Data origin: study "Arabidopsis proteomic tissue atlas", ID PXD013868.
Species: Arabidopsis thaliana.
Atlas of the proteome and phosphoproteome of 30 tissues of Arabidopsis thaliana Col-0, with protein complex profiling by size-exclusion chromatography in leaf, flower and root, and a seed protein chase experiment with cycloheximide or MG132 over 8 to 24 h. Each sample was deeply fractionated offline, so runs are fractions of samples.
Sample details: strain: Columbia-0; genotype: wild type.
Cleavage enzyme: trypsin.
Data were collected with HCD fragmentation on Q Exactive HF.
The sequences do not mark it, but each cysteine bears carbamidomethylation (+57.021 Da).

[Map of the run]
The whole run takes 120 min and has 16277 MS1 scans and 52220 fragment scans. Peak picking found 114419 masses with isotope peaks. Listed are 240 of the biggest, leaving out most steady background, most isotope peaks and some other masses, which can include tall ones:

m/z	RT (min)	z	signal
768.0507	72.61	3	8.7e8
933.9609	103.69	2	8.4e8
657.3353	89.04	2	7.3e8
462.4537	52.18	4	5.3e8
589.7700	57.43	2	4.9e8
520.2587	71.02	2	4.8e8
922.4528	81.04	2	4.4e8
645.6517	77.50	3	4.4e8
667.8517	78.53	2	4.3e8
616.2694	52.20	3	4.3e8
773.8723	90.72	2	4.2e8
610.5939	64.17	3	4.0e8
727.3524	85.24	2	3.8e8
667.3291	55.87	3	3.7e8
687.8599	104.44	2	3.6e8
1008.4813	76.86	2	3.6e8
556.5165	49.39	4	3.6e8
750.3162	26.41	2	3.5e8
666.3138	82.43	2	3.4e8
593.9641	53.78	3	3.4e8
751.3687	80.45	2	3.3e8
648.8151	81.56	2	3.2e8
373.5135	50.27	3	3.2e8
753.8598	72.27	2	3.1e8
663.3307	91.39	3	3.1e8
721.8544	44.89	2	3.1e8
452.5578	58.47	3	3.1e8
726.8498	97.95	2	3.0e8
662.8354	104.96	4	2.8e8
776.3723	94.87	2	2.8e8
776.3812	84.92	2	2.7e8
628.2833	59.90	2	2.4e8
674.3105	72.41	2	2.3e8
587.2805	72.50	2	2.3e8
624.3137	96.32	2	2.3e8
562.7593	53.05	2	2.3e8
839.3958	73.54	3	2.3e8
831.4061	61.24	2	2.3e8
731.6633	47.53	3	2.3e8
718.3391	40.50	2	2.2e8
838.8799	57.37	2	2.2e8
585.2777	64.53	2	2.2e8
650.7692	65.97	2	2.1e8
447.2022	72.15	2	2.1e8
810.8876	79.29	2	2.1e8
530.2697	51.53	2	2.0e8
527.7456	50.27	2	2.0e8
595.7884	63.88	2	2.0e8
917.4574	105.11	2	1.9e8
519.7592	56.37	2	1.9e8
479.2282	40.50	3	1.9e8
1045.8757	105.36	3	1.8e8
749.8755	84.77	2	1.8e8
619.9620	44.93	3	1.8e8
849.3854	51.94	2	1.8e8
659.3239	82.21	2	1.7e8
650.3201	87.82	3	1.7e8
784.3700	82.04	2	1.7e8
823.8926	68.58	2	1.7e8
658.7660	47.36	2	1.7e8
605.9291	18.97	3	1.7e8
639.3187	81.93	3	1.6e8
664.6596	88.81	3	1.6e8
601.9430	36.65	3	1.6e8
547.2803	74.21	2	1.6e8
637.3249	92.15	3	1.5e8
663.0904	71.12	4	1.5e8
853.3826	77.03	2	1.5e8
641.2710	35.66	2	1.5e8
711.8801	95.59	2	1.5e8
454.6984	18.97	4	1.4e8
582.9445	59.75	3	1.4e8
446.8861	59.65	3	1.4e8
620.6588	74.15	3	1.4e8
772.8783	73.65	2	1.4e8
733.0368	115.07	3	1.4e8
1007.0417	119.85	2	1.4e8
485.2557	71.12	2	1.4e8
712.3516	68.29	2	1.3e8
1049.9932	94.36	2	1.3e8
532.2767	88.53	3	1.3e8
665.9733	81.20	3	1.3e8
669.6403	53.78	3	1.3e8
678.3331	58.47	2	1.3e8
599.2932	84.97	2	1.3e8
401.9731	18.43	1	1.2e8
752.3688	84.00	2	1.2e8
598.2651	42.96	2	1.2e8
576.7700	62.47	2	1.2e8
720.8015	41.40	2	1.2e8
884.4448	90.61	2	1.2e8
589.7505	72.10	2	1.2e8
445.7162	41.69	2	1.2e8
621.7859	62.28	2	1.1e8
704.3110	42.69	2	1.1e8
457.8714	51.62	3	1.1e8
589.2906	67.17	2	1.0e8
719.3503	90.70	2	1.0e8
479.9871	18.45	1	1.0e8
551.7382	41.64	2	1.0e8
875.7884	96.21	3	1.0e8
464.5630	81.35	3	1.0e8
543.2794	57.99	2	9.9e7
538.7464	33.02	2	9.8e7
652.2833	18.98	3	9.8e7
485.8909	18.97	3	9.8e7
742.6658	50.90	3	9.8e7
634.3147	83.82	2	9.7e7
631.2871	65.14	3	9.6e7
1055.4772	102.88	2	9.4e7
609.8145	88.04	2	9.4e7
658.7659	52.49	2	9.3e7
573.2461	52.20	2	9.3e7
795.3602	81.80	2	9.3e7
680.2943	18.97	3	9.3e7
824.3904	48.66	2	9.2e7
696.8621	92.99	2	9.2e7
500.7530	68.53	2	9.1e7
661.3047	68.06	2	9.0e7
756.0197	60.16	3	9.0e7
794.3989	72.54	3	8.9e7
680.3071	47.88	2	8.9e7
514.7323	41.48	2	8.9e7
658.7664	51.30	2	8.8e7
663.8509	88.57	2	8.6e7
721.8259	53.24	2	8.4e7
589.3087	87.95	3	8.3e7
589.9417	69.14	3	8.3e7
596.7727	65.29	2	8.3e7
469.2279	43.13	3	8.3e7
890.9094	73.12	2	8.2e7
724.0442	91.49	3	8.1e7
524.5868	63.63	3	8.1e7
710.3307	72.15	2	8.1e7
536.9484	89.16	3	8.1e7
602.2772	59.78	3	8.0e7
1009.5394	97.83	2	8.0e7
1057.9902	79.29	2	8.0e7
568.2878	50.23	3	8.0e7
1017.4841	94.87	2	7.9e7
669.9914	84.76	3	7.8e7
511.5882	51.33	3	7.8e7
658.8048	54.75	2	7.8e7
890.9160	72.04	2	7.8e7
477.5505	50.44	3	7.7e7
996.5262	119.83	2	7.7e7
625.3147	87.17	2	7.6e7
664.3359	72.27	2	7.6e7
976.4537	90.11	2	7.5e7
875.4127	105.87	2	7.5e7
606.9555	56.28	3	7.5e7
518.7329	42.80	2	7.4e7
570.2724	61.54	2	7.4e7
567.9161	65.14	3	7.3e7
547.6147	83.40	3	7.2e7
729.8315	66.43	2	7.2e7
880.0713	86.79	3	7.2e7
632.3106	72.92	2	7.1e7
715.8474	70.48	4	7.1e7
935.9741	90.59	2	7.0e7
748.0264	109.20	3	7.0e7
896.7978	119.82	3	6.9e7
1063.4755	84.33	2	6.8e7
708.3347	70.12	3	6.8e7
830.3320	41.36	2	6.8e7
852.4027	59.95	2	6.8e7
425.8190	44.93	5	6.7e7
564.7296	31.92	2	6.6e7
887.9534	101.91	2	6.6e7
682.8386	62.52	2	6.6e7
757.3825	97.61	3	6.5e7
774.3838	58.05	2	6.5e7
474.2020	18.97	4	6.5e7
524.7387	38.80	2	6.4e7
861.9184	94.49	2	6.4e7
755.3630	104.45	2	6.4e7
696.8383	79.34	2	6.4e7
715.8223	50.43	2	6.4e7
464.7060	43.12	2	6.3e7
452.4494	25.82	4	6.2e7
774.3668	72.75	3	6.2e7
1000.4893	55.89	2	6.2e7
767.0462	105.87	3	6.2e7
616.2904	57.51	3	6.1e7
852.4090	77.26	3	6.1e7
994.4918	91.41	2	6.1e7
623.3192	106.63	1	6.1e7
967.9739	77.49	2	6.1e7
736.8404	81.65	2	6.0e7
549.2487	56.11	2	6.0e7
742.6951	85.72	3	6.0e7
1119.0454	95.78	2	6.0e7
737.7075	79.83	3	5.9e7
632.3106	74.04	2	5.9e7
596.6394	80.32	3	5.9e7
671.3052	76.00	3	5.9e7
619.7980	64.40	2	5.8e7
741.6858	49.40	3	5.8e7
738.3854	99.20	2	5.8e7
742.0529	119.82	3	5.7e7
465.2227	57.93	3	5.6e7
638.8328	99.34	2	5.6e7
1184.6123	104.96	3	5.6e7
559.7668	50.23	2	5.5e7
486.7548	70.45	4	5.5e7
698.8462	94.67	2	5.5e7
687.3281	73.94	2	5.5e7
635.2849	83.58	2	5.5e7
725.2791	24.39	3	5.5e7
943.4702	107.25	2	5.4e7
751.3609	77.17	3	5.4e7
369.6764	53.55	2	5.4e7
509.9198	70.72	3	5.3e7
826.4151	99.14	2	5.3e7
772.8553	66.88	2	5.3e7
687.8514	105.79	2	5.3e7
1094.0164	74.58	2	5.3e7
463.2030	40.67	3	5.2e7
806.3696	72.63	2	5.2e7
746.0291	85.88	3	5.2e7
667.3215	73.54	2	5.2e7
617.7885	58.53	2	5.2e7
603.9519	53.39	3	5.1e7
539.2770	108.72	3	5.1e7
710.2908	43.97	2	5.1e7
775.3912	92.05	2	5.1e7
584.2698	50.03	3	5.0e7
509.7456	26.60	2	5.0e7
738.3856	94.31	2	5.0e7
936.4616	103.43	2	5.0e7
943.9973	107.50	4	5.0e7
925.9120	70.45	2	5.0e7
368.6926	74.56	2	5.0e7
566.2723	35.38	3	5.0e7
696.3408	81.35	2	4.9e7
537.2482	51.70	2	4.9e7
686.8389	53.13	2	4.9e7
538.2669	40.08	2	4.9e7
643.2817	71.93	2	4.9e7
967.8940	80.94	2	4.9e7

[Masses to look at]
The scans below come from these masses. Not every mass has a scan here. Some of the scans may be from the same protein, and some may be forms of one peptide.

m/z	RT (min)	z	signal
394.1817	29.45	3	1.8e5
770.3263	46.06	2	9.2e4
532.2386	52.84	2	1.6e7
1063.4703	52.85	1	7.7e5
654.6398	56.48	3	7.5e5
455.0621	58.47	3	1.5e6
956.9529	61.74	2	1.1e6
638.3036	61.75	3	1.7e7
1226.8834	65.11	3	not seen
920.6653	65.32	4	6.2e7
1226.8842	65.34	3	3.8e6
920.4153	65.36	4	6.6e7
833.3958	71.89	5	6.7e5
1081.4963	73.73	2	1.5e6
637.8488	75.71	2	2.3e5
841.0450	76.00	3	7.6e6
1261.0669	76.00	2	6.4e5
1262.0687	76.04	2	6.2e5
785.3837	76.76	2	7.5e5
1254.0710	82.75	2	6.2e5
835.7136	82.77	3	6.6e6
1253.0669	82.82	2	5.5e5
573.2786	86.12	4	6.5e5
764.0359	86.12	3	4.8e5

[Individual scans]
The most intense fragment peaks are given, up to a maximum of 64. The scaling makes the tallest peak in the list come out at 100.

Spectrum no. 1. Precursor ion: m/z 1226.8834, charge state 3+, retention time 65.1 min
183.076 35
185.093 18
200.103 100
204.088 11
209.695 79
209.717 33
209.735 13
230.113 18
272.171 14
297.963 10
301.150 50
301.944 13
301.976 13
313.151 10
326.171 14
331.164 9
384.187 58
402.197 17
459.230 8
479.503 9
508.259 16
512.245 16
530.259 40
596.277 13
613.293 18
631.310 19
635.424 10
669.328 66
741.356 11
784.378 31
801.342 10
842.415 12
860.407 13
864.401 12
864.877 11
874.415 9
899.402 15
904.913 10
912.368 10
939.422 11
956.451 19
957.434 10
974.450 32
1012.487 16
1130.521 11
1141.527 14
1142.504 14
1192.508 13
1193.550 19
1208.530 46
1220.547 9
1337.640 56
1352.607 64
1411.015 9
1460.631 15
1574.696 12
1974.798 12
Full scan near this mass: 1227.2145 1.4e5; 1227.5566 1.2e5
Ranked matches:
1. AQTTQTQTNPSSDDTSSSLSSSEPVELDFESHHK at M+1: 90%
Protein: Probable methyltransferase PMT18 (At1g33170, Q9C884)
Peaks accounted for: 508.259: y4, 784.378: y6, 899.402: y7, 1012.487: y8, 1141.527: y9, 1337.640: y11, 669.328: y11++, 864.401: y15++, 1352.607: y25++, 1574.696: y29++, 200.103: b2, 301.150: b3, 402.197: b4, 530.259: b5, 631.310: b6, 860.407: b8, 974.450: b9, 1208.530: y22-NH3++, 183.076: b2-NH3, 384.187: b4-H2O, 512.245: b5-H2O, 613.293: b6-H2O, 741.356: b7-H2O, 842.415: b8-H2O, 956.451: b9-H2O, 957.434: b9-NH3, 1220.547: precursor-H2O+++, 185.093: internal PS, 230.113: internal QT, 313.151: internal TNP, 326.171: internal EPV, 331.164: internal QTT

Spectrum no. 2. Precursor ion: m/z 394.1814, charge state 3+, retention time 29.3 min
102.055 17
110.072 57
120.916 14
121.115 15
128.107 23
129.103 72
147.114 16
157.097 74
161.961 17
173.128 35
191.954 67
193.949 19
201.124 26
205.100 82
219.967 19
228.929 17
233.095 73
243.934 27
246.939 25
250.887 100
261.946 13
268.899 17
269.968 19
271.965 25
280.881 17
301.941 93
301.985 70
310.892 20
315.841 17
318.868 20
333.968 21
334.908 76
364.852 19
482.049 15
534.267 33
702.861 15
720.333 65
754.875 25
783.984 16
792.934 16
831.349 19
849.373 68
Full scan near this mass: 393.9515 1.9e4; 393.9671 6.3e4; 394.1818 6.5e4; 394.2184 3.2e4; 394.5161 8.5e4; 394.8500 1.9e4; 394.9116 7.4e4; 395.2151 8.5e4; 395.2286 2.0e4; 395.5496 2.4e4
Ranked matches:
1. VTMEGESYHK: 99%
Protein: LIM domain-containing protein PLIM2a (PLIM2A, O80839)
Peaks accounted for: 147.114: y1, 534.267: y4, 720.333: y6, 849.373: y7, 201.124: b2, 129.103: y1-H2O, 173.128: a2, 102.055: Imm-E, 110.072: Imm-H

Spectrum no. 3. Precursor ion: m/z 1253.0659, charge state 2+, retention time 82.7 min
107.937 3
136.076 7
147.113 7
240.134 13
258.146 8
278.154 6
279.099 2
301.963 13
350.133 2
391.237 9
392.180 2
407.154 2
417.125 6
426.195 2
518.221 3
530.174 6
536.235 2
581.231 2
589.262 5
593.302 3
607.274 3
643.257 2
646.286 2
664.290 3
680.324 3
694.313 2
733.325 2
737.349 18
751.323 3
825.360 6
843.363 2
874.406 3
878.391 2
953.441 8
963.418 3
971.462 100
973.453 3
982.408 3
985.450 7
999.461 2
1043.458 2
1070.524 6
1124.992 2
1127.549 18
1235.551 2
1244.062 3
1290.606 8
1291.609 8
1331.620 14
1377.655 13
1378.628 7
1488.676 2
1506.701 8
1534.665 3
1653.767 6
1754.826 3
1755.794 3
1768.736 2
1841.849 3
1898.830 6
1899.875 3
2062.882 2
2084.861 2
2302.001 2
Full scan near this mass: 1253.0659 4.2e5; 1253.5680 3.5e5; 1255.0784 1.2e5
Ranked matches:
1. GSIYDAGSTFESYGVPHGSSDLMK: 99%
Protein: Tyrosine-protein phosphatase RLPH2 (RLPH2, Q9SR62)
Peaks accounted for: 147.113: y1, 278.154: y2, 391.237: y3, 593.302: y5, 680.324: y6, 737.349: y7, 874.406: y8, 971.462: y9, 1070.524: y10, 1127.549: y11, 1290.606: y12, 1377.655: y13, 1506.701: y14, 1653.767: y15, 1754.826: y16, 1841.849: y17, 1898.830: y18, 985.450: y19++, 258.146: b3, 536.235: b5, 607.274: b6, 664.290: b7, 751.323: b8, 999.461: b10, 1534.665: b15, 953.441: y9-H2O, 1488.676: y14-H2O, 240.134: b3-H2O, 518.221: b5-H2O, 589.262: b6-H2O, 646.286: b7-H2O, 733.325: b8-H2O, 1244.062: precursor-H2O++, 279.099: internal YD, 350.133: internal YDA, 392.180: internal IYD, 407.154: internal YDAG, 581.231: internal PHGSSD, 136.076: Imm-Y, 1291.609: y12 M+1

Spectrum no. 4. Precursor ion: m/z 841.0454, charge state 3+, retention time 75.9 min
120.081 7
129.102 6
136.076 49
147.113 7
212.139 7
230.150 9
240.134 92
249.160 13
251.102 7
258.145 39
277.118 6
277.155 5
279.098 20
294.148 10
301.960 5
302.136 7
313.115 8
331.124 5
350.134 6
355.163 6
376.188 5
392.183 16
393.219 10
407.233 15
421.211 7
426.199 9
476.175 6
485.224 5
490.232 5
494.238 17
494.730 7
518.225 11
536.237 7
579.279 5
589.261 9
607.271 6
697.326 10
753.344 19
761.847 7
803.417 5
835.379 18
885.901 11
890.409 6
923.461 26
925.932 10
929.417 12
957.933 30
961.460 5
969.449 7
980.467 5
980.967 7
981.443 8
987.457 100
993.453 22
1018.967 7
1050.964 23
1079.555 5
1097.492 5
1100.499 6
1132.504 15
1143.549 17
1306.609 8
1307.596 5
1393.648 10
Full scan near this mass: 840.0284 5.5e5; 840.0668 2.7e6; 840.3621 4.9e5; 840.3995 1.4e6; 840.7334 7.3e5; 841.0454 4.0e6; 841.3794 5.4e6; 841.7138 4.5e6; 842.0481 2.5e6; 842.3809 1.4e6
Compared with scan 3, the neutral mass is about 16.00 Da heavier. Recurring here: scan 3's b3, b5, b6 and y1. Moved by the same mass: that scan's y2 to 294.148, y3 to 407.233, y7 to 753.344, y8 to 890.409, y9 to 987.457.
Ranked matches:
1. GSIYDAGSTFESYGVPHGSSDLM(ox)K: 99%
Protein: Tyrosine-protein phosphatase RLPH2 (RLPH2, Q9SR62)
Peaks accounted for: 147.113: y1, 294.148: y2, 407.233: y3, 753.344: y7, 890.409: y8, 987.457: y9, 494.238: y9++, 1143.549: y11, 1306.609: y12, 1393.648: y13, 697.326: y13++, 761.847: y14++, 835.379: y15++, 885.901: y16++, 929.417: y17++, 957.933: y18++, 993.453: y19++, 1050.964: y20++, 1132.504: y21++, 258.145: b3, 421.211: b4, 536.237: b5, 607.271: b6, 129.102: y1-H2O, 277.118: y2-NH3, 923.461: y9-CH4SO, 969.449: y9-H2O, 485.224: y9-H2O++, 1079.555: y11-CH4SO, 925.932: y18-CH4SO++, 1018.967: y20-CH4SO++, 1100.499: y21-CH4SO++, 240.134: b3-H2O, 518.225: b5-H2O, 589.261: b6-H2O, 981.443: b10-H2O, 230.150: a3, 579.279: a6, 249.160: internal IY-CO, 251.102: internal SY, 277.155: internal IY, 279.098: internal YD, 331.124: internal DAGS, 350.134: internal YDA, 392.183: internal IYD, 120.081: Imm-F, 136.076: Imm-Y

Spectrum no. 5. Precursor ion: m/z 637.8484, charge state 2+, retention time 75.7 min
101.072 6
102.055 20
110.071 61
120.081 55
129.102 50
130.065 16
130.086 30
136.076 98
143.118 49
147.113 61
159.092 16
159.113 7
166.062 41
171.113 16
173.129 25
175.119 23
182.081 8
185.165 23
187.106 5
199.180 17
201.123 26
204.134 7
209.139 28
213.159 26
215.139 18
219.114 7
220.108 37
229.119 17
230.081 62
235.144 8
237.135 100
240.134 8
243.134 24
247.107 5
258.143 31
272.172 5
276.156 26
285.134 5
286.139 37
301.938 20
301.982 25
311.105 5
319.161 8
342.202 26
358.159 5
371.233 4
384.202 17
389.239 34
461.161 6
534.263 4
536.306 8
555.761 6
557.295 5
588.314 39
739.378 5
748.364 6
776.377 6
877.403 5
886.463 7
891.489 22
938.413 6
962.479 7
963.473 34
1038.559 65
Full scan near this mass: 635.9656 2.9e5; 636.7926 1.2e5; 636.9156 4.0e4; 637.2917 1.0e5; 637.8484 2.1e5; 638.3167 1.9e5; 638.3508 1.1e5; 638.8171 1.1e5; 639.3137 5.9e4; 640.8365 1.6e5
Ranked matches:
1. VHFNQLFLEK: 99%
Protein: LIM domain-containing protein PLIM2a (PLIM2A, O80839)
Peaks accounted for: 147.113: y1, 276.156: y2, 389.239: y3, 536.306: y4, 891.489: y7, 1038.559: y8, 588.314: y9++, 237.135: b2, 384.202: b3, 739.378: b6, 886.463: b7, 129.102: y1-H2O, 130.086: y1-NH3, 258.143: y2-H2O, 371.233: y3-H2O, 209.139: a2, 215.139: internal LE-CO, 243.134: internal LE, 285.134: internal HF, 101.072: Imm-Q, 102.055: Imm-E, 110.071: Imm-H, 120.081: Imm-F

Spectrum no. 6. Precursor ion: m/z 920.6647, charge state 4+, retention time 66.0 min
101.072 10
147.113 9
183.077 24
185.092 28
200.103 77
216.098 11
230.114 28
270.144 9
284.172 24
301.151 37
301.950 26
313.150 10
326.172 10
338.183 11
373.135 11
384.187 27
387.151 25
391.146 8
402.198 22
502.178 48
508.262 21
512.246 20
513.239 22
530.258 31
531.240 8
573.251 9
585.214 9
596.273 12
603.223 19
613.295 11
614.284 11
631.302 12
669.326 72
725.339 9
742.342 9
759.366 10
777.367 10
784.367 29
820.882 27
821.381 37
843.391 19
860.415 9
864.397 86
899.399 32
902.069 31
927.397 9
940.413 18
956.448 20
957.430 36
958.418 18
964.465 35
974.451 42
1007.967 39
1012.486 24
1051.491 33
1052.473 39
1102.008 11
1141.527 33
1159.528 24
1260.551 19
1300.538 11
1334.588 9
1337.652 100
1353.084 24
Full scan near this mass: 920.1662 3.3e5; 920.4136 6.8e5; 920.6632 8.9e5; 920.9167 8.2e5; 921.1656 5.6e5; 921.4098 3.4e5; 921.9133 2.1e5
Ranked matches:
1. AQTTQTQTNPSSDDTSSSLSSSEPVELDFESHHK at M+2: 99%
Protein: Probable methyltransferase PMT18 (At1g33170, Q9C884)
Peaks accounted for: 147.113: y1, 284.172: y2, 508.262: y4, 784.367: y6, 899.399: y7, 1012.486: y8, 1141.527: y9, 1337.652: y11, 669.326: y11++, 777.367: y13++, 820.882: y14++, 864.397: y15++, 964.465: y17++, 1007.967: y18++, 1051.491: y19++, 1102.008: y20++, 1159.528: y21++, 1260.551: y23++, 902.069: y25+++, 200.103: b2, 301.151: b3, 402.198: b4, 530.258: b5, 631.302: b6, 759.366: b7, 860.415: b8, 974.451: b9, 725.339: y12-NH3++, 183.077: b2-NH3, 384.187: b4-H2O, 512.246: b5-H2O, 513.239: b5-NH3, 613.295: b6-H2O, 742.342: b7-NH3, 843.391: b8-NH3, 956.448: b9-H2O, 957.430: b9-NH3, 185.092: internal PS, 216.098: internal TN, 230.114: internal QT, 313.150: internal TNP, 326.172: internal EPV, 387.151: internal PSSD, 391.146: internal DTSS, 502.178: internal PSSDD, 603.223: internal PSSDDT, 101.072: Imm-Q, 821.381: y14++ M+1

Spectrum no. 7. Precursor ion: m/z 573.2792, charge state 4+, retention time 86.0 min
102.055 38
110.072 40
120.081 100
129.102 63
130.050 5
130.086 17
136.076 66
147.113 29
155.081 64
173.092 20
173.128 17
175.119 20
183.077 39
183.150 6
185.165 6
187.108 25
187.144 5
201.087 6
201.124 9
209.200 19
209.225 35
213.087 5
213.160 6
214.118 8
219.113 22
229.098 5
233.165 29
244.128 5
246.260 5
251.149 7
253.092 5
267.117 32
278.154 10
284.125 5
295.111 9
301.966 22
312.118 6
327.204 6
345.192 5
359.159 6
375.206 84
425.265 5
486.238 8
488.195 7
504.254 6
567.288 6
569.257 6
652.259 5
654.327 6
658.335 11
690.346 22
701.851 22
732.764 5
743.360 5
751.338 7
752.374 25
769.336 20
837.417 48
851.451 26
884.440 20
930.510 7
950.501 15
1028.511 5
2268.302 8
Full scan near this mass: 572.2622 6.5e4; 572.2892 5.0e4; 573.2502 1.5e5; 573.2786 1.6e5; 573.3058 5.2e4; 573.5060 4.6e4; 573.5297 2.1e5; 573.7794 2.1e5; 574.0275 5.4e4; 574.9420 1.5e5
Ranked matches:
1. EAEDDKVTSLDHIFSVEPMK: 99%
Protein: Uncharacterized protein AT4g27750 (At4g27750, Q9T097)
Peaks accounted for: 147.113: y1, 278.154: y2, 375.206: y3, 504.254: y4, 690.346: y6, 837.417: y7, 950.501: y8, 658.335: y11++, 701.851: y12++, 752.374: y13++, 654.327: y17+++, 201.087: b2, 129.102: y1-H2O, 130.086: y1-NH3, 486.238: y4-H2O, 183.077: b2-H2O, 312.118: b3-H2O, 769.336: b7-H2O, 102.055: a1, 173.092: a2, 173.128: internal VT-CO, 187.108: internal SV, 201.124: internal VT, 244.128: internal DK, 251.149: internal HI, 253.092: internal DH, 359.159: internal DDK, 488.195: internal EDDK, 110.072: Imm-H, 120.081: Imm-F

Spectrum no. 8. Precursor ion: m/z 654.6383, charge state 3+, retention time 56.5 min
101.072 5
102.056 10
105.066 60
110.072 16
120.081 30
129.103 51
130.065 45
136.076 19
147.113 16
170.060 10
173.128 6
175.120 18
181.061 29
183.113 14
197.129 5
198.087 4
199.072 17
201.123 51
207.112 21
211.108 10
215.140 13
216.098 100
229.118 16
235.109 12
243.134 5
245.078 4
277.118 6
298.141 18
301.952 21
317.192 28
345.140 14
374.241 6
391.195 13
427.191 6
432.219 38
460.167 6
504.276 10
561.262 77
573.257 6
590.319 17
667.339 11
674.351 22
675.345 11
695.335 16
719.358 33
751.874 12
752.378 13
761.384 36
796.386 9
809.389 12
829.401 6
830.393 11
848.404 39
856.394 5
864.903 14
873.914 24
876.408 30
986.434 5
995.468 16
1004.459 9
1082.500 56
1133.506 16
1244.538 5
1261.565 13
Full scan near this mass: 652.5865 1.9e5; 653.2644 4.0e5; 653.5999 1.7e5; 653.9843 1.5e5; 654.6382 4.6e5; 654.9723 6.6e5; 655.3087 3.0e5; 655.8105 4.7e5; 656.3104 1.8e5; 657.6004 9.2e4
Ranked matches:
1. SQEDLKQEQDSIEDAAR: 99%
Protein: Probable methyltransferase PMT18 (At1g33170, Q9C884)
Peaks accounted for: 175.120: y1, 317.192: y3, 432.219: y4, 561.262: y5, 674.351: y6, 761.384: y7, 876.408: y8, 1004.459: y9, 1133.506: y10, 1261.565: y11, 695.335: y12++, 751.874: y13++, 809.389: y14++, 873.914: y15++, 216.098: b2, 345.140: b3, 460.167: b4, 573.257: b5, 829.401: b7, 1244.538: y11-NH3, 864.903: y15-H2O++, 198.087: b2-H2O, 199.072: b2-NH3, 173.128: internal SI-CO, 183.113: internal SI-H2O, 201.123: internal SI, 215.140: internal IE-CO, 229.118: internal DL, 243.134: internal IE, 245.078: internal ED, 101.072: Imm-Q, 102.056: Imm-E, 752.378: y13++ M+1

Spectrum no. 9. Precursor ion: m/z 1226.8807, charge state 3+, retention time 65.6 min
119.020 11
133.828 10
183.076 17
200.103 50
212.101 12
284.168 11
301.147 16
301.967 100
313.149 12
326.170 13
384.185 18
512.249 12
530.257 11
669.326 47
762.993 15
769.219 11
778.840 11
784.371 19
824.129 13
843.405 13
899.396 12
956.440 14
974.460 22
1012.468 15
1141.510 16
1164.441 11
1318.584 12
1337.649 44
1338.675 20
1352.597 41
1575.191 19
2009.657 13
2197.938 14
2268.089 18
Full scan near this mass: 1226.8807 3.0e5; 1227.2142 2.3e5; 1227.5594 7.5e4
Ranked matches:
1. AQTTQTQTNPSSDDTSSSLSSSEPVELDFESHHK at M+1: 85%
Protein: Probable methyltransferase PMT18 (At1g33170, Q9C884)
Peaks accounted for: 284.168: y2, 784.371: y6, 899.396: y7, 1012.468: y8, 1141.510: y9, 1337.649: y11, 669.326: y11++, 1352.597: y25++, 200.103: b2, 301.147: b3, 530.257: b5, 974.460: b9, 183.076: b2-NH3, 384.185: b4-H2O, 512.249: b5-H2O, 956.440: b9-H2O, 212.101: internal NP, 313.149: internal TNP, 326.170: internal EPV

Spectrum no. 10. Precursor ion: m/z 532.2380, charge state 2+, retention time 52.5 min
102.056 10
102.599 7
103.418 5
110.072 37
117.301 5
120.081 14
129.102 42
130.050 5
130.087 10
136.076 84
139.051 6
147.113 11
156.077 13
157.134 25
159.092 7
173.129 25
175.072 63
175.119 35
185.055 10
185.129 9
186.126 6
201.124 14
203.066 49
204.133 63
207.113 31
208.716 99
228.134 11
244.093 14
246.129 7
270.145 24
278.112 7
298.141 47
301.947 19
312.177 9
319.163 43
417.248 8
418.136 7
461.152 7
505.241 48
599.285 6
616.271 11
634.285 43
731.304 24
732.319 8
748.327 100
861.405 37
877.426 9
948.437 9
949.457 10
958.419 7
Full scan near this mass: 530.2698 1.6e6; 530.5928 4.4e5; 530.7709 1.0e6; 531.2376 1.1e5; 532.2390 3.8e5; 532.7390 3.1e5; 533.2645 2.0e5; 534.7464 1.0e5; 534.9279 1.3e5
Ranked matches:
1. DSLNEWDGK: 99%
Protein: Glutamate decarboxylase (AT9943_LOCUS11328, A0A7G2ER20)
Peaks accounted for: 147.113: y1, 204.133: y2, 319.163: y3, 505.241: y4, 634.285: y5, 748.327: y6, 861.405: y7, 948.437: y8, 203.066: b2, 129.102: y1-H2O, 130.087: y1-NH3, 616.271: y5-H2O, 731.304: y6-NH3, 185.055: b2-H2O, 298.141: b3-H2O, 175.072: a2, 173.129: internal SL-CO, 201.124: internal SL, 228.134: internal LN, 244.093: internal NE, 102.056: Imm-E, 159.092: Imm-W

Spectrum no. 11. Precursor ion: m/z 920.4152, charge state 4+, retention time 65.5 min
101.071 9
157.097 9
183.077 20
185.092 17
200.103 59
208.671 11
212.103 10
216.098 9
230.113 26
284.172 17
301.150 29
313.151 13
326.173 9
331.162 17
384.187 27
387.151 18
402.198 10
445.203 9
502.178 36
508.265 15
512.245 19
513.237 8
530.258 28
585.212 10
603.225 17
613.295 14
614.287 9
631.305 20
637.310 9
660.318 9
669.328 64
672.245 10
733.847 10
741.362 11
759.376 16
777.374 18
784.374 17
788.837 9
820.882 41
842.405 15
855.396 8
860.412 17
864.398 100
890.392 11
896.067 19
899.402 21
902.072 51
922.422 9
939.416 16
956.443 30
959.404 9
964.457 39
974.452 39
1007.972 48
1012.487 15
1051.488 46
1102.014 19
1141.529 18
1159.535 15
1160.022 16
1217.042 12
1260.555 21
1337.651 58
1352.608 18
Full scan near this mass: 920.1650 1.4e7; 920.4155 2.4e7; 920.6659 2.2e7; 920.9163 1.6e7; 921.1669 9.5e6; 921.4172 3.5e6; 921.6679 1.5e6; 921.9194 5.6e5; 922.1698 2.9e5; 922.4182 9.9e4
Ranked matches:
1. AQTTQTQTNPSSDDTSSSLSSSEPVELDFESHHK at M+1: 99%
Protein: Probable methyltransferase PMT18 (At1g33170, Q9C884)
Peaks accounted for: 284.172: y2, 508.265: y4, 637.310: y5, 784.374: y6, 899.402: y7, 1012.487: y8, 1141.529: y9, 1337.651: y11, 669.328: y11++, 733.847: y12++, 820.882: y14++, 864.398: y15++, 964.457: y17++, 1007.972: y18++, 1051.488: y19++, 1102.014: y20++, 1159.535: y21++, 1217.042: y22++, 1260.555: y23++, 1352.608: y25++, 902.072: y25+++, 200.103: b2, 301.150: b3, 402.198: b4, 530.258: b5, 631.305: b6, 860.412: b8, 974.452: b9, 660.318: y11-H2O++, 855.396: y15-H2O++, 183.077: b2-NH3, 384.187: b4-H2O, 512.245: b5-H2O, 613.295: b6-H2O, 842.405: b8-H2O, 956.443: b9-H2O, 157.097: internal PS-CO, 185.092: internal PS, 212.103: internal NP, 216.098: internal TN, 230.113: internal QT, 313.151: internal TNP, 326.173: internal EPV, 331.162: internal QTT, 387.151: internal PSSD, 445.203: internal TQTN, 502.178: internal PSSDD, 603.225: internal PSSDDT, 101.071: Imm-Q

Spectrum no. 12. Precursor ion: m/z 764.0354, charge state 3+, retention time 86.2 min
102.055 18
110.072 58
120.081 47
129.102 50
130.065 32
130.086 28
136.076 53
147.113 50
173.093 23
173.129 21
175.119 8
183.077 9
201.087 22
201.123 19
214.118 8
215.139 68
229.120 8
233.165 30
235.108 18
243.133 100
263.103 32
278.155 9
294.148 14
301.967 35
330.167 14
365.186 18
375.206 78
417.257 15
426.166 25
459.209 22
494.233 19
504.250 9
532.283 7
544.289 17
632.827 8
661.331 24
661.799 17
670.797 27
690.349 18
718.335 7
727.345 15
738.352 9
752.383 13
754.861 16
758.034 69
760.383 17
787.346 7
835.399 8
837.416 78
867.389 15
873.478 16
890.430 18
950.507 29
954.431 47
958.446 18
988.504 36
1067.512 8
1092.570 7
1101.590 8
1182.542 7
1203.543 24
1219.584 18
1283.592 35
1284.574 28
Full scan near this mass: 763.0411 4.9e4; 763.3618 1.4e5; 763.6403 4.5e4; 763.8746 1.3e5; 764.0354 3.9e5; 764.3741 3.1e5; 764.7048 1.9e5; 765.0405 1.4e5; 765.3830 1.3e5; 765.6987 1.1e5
Same neutral mass as scan 7, at another charge and at about the same time. Shared peaks include scan 7's y1, y2, y3, y4, y6, y7, y8 and y13++.
Ranked matches:
1. EAEDDKVTSLDHIFSVEPMK: 99%
Protein: Uncharacterized protein AT4g27750 (At4g27750, Q9T097)
Peaks accounted for: 147.113: y1, 278.155: y2, 375.206: y3, 504.250: y4, 690.349: y6, 837.416: y7, 950.507: y8, 544.289: y9++, 752.383: y13++, 201.087: b2, 787.346: b7, 1203.543: b11, 670.797: b12++, 727.345: b13++, 958.446: b17++, 129.102: y1-H2O, 130.086: y1-NH3, 183.077: b2-H2O, 661.799: b12-H2O++, 718.335: b13-H2O++, 835.399: b15-H2O++, 102.055: a1, 173.093: a2, 758.034: precursor-H2O+++, 173.129: internal VT-CO, 201.123: internal VT, 229.120: internal LD, 235.108: internal FS, 110.072: Imm-H, 120.081: Imm-F
Likely interfering peptide: IETDLSEMIEAM(ox)K/2 at m/z 763.36, with 243.133: b2, 294.148: y2, 365.186: y3, 459.209: b4, 738.352: y6, 867.389: y7, 954.431: y8, 1067.512: y9, 1182.542: y10, 1283.592: y11

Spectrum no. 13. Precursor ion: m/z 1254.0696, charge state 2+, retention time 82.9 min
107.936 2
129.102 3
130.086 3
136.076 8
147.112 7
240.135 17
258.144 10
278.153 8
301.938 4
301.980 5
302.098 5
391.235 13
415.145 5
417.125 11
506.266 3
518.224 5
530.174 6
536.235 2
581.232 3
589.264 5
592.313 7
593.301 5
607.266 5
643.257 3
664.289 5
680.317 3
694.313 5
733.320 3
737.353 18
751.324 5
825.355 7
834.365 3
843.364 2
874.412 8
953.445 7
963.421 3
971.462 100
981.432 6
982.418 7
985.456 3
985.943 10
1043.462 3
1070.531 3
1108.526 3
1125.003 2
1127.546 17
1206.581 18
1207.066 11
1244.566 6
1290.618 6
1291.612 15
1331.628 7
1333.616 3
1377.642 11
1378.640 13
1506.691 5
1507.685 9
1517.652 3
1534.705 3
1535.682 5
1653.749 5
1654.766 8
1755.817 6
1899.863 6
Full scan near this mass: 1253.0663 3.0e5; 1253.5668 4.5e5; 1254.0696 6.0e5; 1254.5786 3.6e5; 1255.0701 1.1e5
Ranked matches:
1. GSIYDAGSTFESYGVPHGSSDLMK at M+2: 99%
Protein: Tyrosine-protein phosphatase RLPH2 (RLPH2, Q9SR62)
Peaks accounted for: 147.112: y1, 278.153: y2, 391.235: y3, 506.266: y4, 593.301: y5, 680.317: y6, 737.353: y7, 874.412: y8, 971.462: y9, 1070.531: y10, 1127.546: y11, 1290.618: y12, 1377.642: y13, 1506.691: y14, 1653.749: y15, 985.456: y19++, 258.144: b3, 536.235: b5, 607.266: b6, 664.289: b7, 751.324: b8, 129.102: y1-H2O, 130.086: y1-NH3, 953.445: y9-H2O, 240.135: b3-H2O, 518.224: b5-H2O, 589.264: b6-H2O, 733.320: b8-H2O, 834.365: b9-H2O, 981.432: b10-H2O, 1244.566: precursor-NH3++, 581.232: internal PHGSSD, 136.076: Imm-Y, 1291.612: y12 M+1, 1378.640: y13 M+1, 1507.685: y14 M+1, 1654.766: y15 M+1

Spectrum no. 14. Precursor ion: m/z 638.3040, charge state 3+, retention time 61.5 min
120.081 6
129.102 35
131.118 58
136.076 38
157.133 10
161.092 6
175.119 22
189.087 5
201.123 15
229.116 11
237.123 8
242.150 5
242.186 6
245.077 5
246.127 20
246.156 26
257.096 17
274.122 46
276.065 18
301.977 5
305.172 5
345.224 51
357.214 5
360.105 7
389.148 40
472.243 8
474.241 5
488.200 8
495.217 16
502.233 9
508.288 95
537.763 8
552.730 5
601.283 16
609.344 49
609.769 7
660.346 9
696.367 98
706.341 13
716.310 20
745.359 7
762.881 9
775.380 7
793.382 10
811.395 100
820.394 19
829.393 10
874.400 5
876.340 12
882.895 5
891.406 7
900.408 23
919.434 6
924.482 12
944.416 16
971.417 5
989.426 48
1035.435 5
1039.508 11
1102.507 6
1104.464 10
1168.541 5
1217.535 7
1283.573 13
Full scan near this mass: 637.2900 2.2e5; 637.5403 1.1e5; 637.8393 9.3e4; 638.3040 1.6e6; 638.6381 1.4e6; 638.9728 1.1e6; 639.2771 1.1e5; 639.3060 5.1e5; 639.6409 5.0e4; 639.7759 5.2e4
Ranked matches:
1. LCDLKDEDLDSTYVAR: 99%
Protein: hypothetical protein (AT9943_LOCUS8886, A0A7G2EIF1)
Peaks accounted for: 175.119: y1, 246.156: y2, 345.224: y3, 508.288: y4, 609.344: y5, 305.172: y5++, 696.367: y6, 811.395: y7, 924.482: y8, 1039.508: y9, 1168.541: y10, 1283.573: y11, 706.341: y12++, 762.881: y13++, 820.394: y14++, 900.408: y15++, 274.122: b2, 389.148: b3, 502.233: b4, 745.359: b6, 874.400: b7, 989.426: b8, 495.217: b8++, 1102.507: b9, 1217.535: b10, 793.382: y7-H2O, 891.406: y15-H2O++, 971.417: b8-H2O, 246.127: a2, 474.241: a4, 161.092: internal ST-CO, 189.087: internal ST, 201.123: internal DL-CO, 229.116: internal DL, 242.186: internal LK, 245.077: internal DE, 276.065: internal CD, 357.214: internal DLK, 360.105: internal DED, 472.243: internal DLKD, 488.200: internal KDED, 136.076: Imm-Y

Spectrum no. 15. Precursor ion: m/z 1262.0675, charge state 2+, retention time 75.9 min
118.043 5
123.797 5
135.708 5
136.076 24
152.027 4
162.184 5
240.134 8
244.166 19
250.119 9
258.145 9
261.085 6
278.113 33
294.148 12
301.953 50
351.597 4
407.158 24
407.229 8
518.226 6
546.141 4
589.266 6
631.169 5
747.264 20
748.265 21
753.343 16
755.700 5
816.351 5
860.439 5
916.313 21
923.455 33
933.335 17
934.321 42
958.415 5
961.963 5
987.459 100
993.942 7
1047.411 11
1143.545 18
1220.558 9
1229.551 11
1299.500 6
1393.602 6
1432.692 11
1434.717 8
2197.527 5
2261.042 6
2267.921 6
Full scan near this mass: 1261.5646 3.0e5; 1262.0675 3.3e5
Ranked matches:
1. GSIYDAGSTFESYGVPHGSSDLM(ox)K at M+2: 90%
Protein: Tyrosine-protein phosphatase RLPH2 (RLPH2, Q9SR62)
Peaks accounted for: 294.148: y2, 407.229: y3, 753.343: y7, 987.459: y9, 1143.545: y11, 258.145: b3, 923.455: y9-CH4SO, 240.134: b3-H2O, 518.226: b5-H2O, 589.266: b6-H2O, 407.158: internal YDAG, 136.076: Imm-Y

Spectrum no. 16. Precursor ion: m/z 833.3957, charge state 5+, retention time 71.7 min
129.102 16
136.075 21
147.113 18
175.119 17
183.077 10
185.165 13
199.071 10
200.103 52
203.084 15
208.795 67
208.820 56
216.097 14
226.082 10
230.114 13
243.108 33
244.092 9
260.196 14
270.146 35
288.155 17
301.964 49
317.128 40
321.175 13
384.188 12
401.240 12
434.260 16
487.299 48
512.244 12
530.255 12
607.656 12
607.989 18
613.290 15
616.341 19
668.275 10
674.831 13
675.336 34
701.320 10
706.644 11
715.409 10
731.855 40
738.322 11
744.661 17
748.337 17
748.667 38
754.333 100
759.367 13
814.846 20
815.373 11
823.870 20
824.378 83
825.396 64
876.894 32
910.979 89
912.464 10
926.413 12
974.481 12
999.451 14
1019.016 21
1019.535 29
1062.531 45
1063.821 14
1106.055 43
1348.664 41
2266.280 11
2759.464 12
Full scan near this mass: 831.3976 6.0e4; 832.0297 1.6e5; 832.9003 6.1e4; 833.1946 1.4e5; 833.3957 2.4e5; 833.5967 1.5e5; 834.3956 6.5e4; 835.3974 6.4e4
Ranked matches:
1. AQTTQTQTNPSSDDTSSSLSSSEPVELDFESHHKLELK at M+2: 55%
Protein: Probable methyltransferase PMT18 (At1g33170, Q9C884), if the peptide is right
Peaks accounted for: 147.113: y1, 260.196: y2, 910.979: y15++, 607.656: y15+++, 1019.016: y17++, 1062.531: y18++, 1106.055: y19++, 200.103: b2, 530.255: b5, 759.367: b7, 129.102: y1-H2O, 183.077: b2-NH3, 384.188: b4-H2O, 512.244: b5-H2O, 613.290: b6-H2O, 270.146: internal SSL-H2O, 288.155: internal SSL, 607.989: y15+++ M+1

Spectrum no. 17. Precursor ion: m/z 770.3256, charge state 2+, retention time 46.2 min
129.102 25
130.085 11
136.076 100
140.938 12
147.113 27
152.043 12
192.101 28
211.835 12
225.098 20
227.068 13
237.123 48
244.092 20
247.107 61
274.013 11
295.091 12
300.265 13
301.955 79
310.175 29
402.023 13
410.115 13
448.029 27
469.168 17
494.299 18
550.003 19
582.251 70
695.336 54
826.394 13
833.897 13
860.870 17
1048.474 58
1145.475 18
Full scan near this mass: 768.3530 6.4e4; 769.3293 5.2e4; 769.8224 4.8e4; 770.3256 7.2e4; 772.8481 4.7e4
Ranked matches: no reliable match

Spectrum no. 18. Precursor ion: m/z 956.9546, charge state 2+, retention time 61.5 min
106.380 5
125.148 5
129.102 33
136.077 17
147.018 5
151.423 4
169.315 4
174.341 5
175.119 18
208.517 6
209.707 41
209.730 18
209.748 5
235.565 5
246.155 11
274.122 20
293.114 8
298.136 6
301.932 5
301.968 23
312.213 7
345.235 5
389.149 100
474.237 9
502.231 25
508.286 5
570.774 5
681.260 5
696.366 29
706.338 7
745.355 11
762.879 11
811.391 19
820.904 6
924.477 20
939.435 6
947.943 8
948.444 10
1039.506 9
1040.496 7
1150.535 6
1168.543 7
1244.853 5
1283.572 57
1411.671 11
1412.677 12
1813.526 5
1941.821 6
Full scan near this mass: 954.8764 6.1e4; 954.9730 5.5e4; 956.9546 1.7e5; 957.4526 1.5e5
The same neutral mass as scan 14, in a different charge state and at about the same time. The peaks in common include that scan's y6, y7, y8, y9, y10, y11, y12++ and y13++.
Ranked matches:
1. LCDLKDEDLDSTYVAR: 99%
Protein: hypothetical protein (AT9943_LOCUS8886, A0A7G2EIF1)
Peaks accounted for: 175.119: y1, 246.155: y2, 508.286: y4, 696.366: y6, 811.391: y7, 924.477: y8, 1039.506: y9, 1168.543: y10, 1283.572: y11, 1411.671: y12, 706.338: y12++, 762.879: y13++, 274.122: b2, 389.149: b3, 502.231: b4, 745.355: b6, 1150.535: y10-H2O, 474.237: a4, 947.943: precursor-H2O++, 948.444: precursor-NH3++, 136.077: Imm-Y, 1412.677: y12 M+1

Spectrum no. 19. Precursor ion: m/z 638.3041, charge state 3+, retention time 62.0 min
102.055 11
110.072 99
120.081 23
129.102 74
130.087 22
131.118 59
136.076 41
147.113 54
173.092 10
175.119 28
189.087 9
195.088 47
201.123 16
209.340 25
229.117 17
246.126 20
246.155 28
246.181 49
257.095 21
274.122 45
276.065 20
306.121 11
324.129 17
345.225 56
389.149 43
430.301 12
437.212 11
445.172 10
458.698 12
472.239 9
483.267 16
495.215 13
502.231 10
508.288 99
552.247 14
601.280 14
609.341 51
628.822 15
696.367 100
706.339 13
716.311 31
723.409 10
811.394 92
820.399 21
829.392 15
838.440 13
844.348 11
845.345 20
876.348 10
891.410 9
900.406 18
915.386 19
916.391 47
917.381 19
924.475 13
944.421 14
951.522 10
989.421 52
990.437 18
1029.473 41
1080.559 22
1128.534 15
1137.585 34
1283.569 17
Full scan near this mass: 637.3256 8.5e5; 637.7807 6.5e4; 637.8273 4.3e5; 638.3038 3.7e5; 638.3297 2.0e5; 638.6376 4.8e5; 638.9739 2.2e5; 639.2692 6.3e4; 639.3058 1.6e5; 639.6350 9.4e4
The same precursor as scan 14. Shared peaks include scan 14's y5, y6, y7, y8, y11, y12++, y14++ and y15++.
Ranked matches:
1. LCDLKDEDLDSTYVAR: 99%
Protein: hypothetical protein (AT9943_LOCUS8886, A0A7G2EIF1)
Peaks accounted for: 175.119: y1, 246.155: y2, 345.225: y3, 508.288: y4, 609.341: y5, 696.367: y6, 811.394: y7, 924.475: y8, 1283.569: y11, 706.339: y12++, 820.399: y14++, 900.406: y15++, 274.122: b2, 389.149: b3, 502.231: b4, 989.421: b8, 495.215: b8++, 891.410: y15-H2O++, 246.126: a2, 189.087: internal ST, 201.123: internal DL-CO, 229.117: internal DL, 276.065: internal CD, 472.239: internal DLKD, 102.055: Imm-E, 136.076: Imm-Y
Likely interfering peptide: HGEIDYEAIVK/2 at m/z 637.32, with 147.113: y1, 195.088: b2, 246.181: y2, 324.129: b3, 430.301: y4, 437.212: b4, 844.348: b7, 915.386: b8

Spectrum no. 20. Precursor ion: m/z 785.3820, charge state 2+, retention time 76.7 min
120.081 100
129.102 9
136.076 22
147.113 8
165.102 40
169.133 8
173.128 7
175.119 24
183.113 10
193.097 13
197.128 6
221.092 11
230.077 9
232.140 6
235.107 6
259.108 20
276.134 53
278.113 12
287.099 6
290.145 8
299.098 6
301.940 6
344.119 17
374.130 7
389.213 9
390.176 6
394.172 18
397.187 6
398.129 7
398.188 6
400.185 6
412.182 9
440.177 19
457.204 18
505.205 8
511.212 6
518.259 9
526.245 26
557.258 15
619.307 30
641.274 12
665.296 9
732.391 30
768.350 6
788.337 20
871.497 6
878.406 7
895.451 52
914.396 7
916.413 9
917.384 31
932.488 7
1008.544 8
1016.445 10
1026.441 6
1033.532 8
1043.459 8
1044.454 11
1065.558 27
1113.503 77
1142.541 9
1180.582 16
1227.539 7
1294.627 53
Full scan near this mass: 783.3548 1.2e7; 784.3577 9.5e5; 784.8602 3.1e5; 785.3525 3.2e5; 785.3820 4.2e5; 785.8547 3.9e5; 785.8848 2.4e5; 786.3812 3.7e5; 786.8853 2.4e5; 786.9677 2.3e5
Ranked matches:
1. FQNDGLYLTEVDR: 99%
Protein: Probable methyltransferase PMT18 (At1g33170, Q9C884)
Peaks accounted for: 175.119: y1, 290.145: y2, 389.213: y3, 518.259: y4, 619.307: y5, 732.391: y6, 895.451: y7, 1008.544: y8, 1065.558: y9, 1180.582: y10, 1294.627: y11, 276.134: b2, 390.176: b3, 505.205: b4, 259.108: b2-NH3, 230.077: internal ND, 287.099: internal NDG, 400.185: internal NDGL, 120.081: Imm-F, 136.076: Imm-Y

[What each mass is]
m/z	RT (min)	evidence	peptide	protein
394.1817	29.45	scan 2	VTMEGESYHK	PLIM2A
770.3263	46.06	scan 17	not assigned	-
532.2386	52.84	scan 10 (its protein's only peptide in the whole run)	DSLNEWDGK	Glutamate decarboxylase (A0A7G2ER20) (rests on one peptide)
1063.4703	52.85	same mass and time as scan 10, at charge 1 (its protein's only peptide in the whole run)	DSLNEWDGK	Glutamate decarboxylase (A0A7G2ER20) (rests on one peptide)
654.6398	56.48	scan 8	SQEDLKQEQDSIEDAAR	At1g33170
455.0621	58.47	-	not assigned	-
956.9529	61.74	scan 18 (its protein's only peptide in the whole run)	LCDLKDEDLDSTYVAR	hypothetical protein (A0A7G2EIF1) (rests on one peptide)
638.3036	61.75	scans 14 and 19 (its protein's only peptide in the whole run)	LCDLKDEDLDSTYVAR	hypothetical protein (A0A7G2EIF1) (rests on one peptide)
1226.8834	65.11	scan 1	AQTTQTQTNPSSDDTSSSLSSSEPVELDFESHHK at M+1	At1g33170
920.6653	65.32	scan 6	AQTTQTQTNPSSDDTSSSLSSSEPVELDFESHHK at M+2	At1g33170
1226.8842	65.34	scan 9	AQTTQTQTNPSSDDTSSSLSSSEPVELDFESHHK at M+1	At1g33170
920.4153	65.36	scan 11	AQTTQTQTNPSSDDTSSSLSSSEPVELDFESHHK at M+1	At1g33170
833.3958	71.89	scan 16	AQTTQTQTNPSSDDTSSSLSSSEPVELDFESHHKLELK at M+2 (uncertain)	At1g33170, if the peptide is right
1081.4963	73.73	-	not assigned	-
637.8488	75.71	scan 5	VHFNQLFLEK	PLIM2A
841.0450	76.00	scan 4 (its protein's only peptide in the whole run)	GSIYDAGSTFESYGVPHGSSDLM(ox)K	RLPH2 (rests on one peptide)
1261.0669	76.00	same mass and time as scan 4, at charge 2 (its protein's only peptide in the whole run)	GSIYDAGSTFESYGVPHGSSDLM(ox)K	RLPH2 (rests on one peptide)
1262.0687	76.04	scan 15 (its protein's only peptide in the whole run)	GSIYDAGSTFESYGVPHGSSDLM(ox)K at M+2	RLPH2 (rests on one peptide)
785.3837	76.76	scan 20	FQNDGLYLTEVDR	At1g33170
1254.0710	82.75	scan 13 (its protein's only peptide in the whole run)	GSIYDAGSTFESYGVPHGSSDLMK at M+2	RLPH2 (rests on one peptide)
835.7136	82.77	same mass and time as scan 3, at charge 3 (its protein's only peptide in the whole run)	GSIYDAGSTFESYGVPHGSSDLMK	RLPH2 (rests on one peptide)
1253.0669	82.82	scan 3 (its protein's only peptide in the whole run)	GSIYDAGSTFESYGVPHGSSDLMK	RLPH2 (rests on one peptide)
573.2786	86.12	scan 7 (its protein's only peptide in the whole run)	EAEDDKVTSLDHIFSVEPMK	Uncharacterized protein AT4g27750 (Q9T097) (rests on one peptide)
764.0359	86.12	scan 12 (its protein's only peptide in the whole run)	EAEDDKVTSLDHIFSVEPMK	Uncharacterized protein AT4g27750 (Q9T097) (rests on one peptide)

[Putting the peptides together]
- Scans 1, 6, 8, 9, 11 and 20: 3 peptides of Probable methyltransferase PMT18 (At1g33170, Q9C884). These scans cover residues 64-97, 309-321 and 348-364 of its 639 residues. Scan 16 may belong here too.
- Scans 2 and 5: 2 peptides of LIM domain-containing protein PLIM2a (PLIM2A, O80839). These scans cover residues 119-128 and 156-165 of its 226 residues.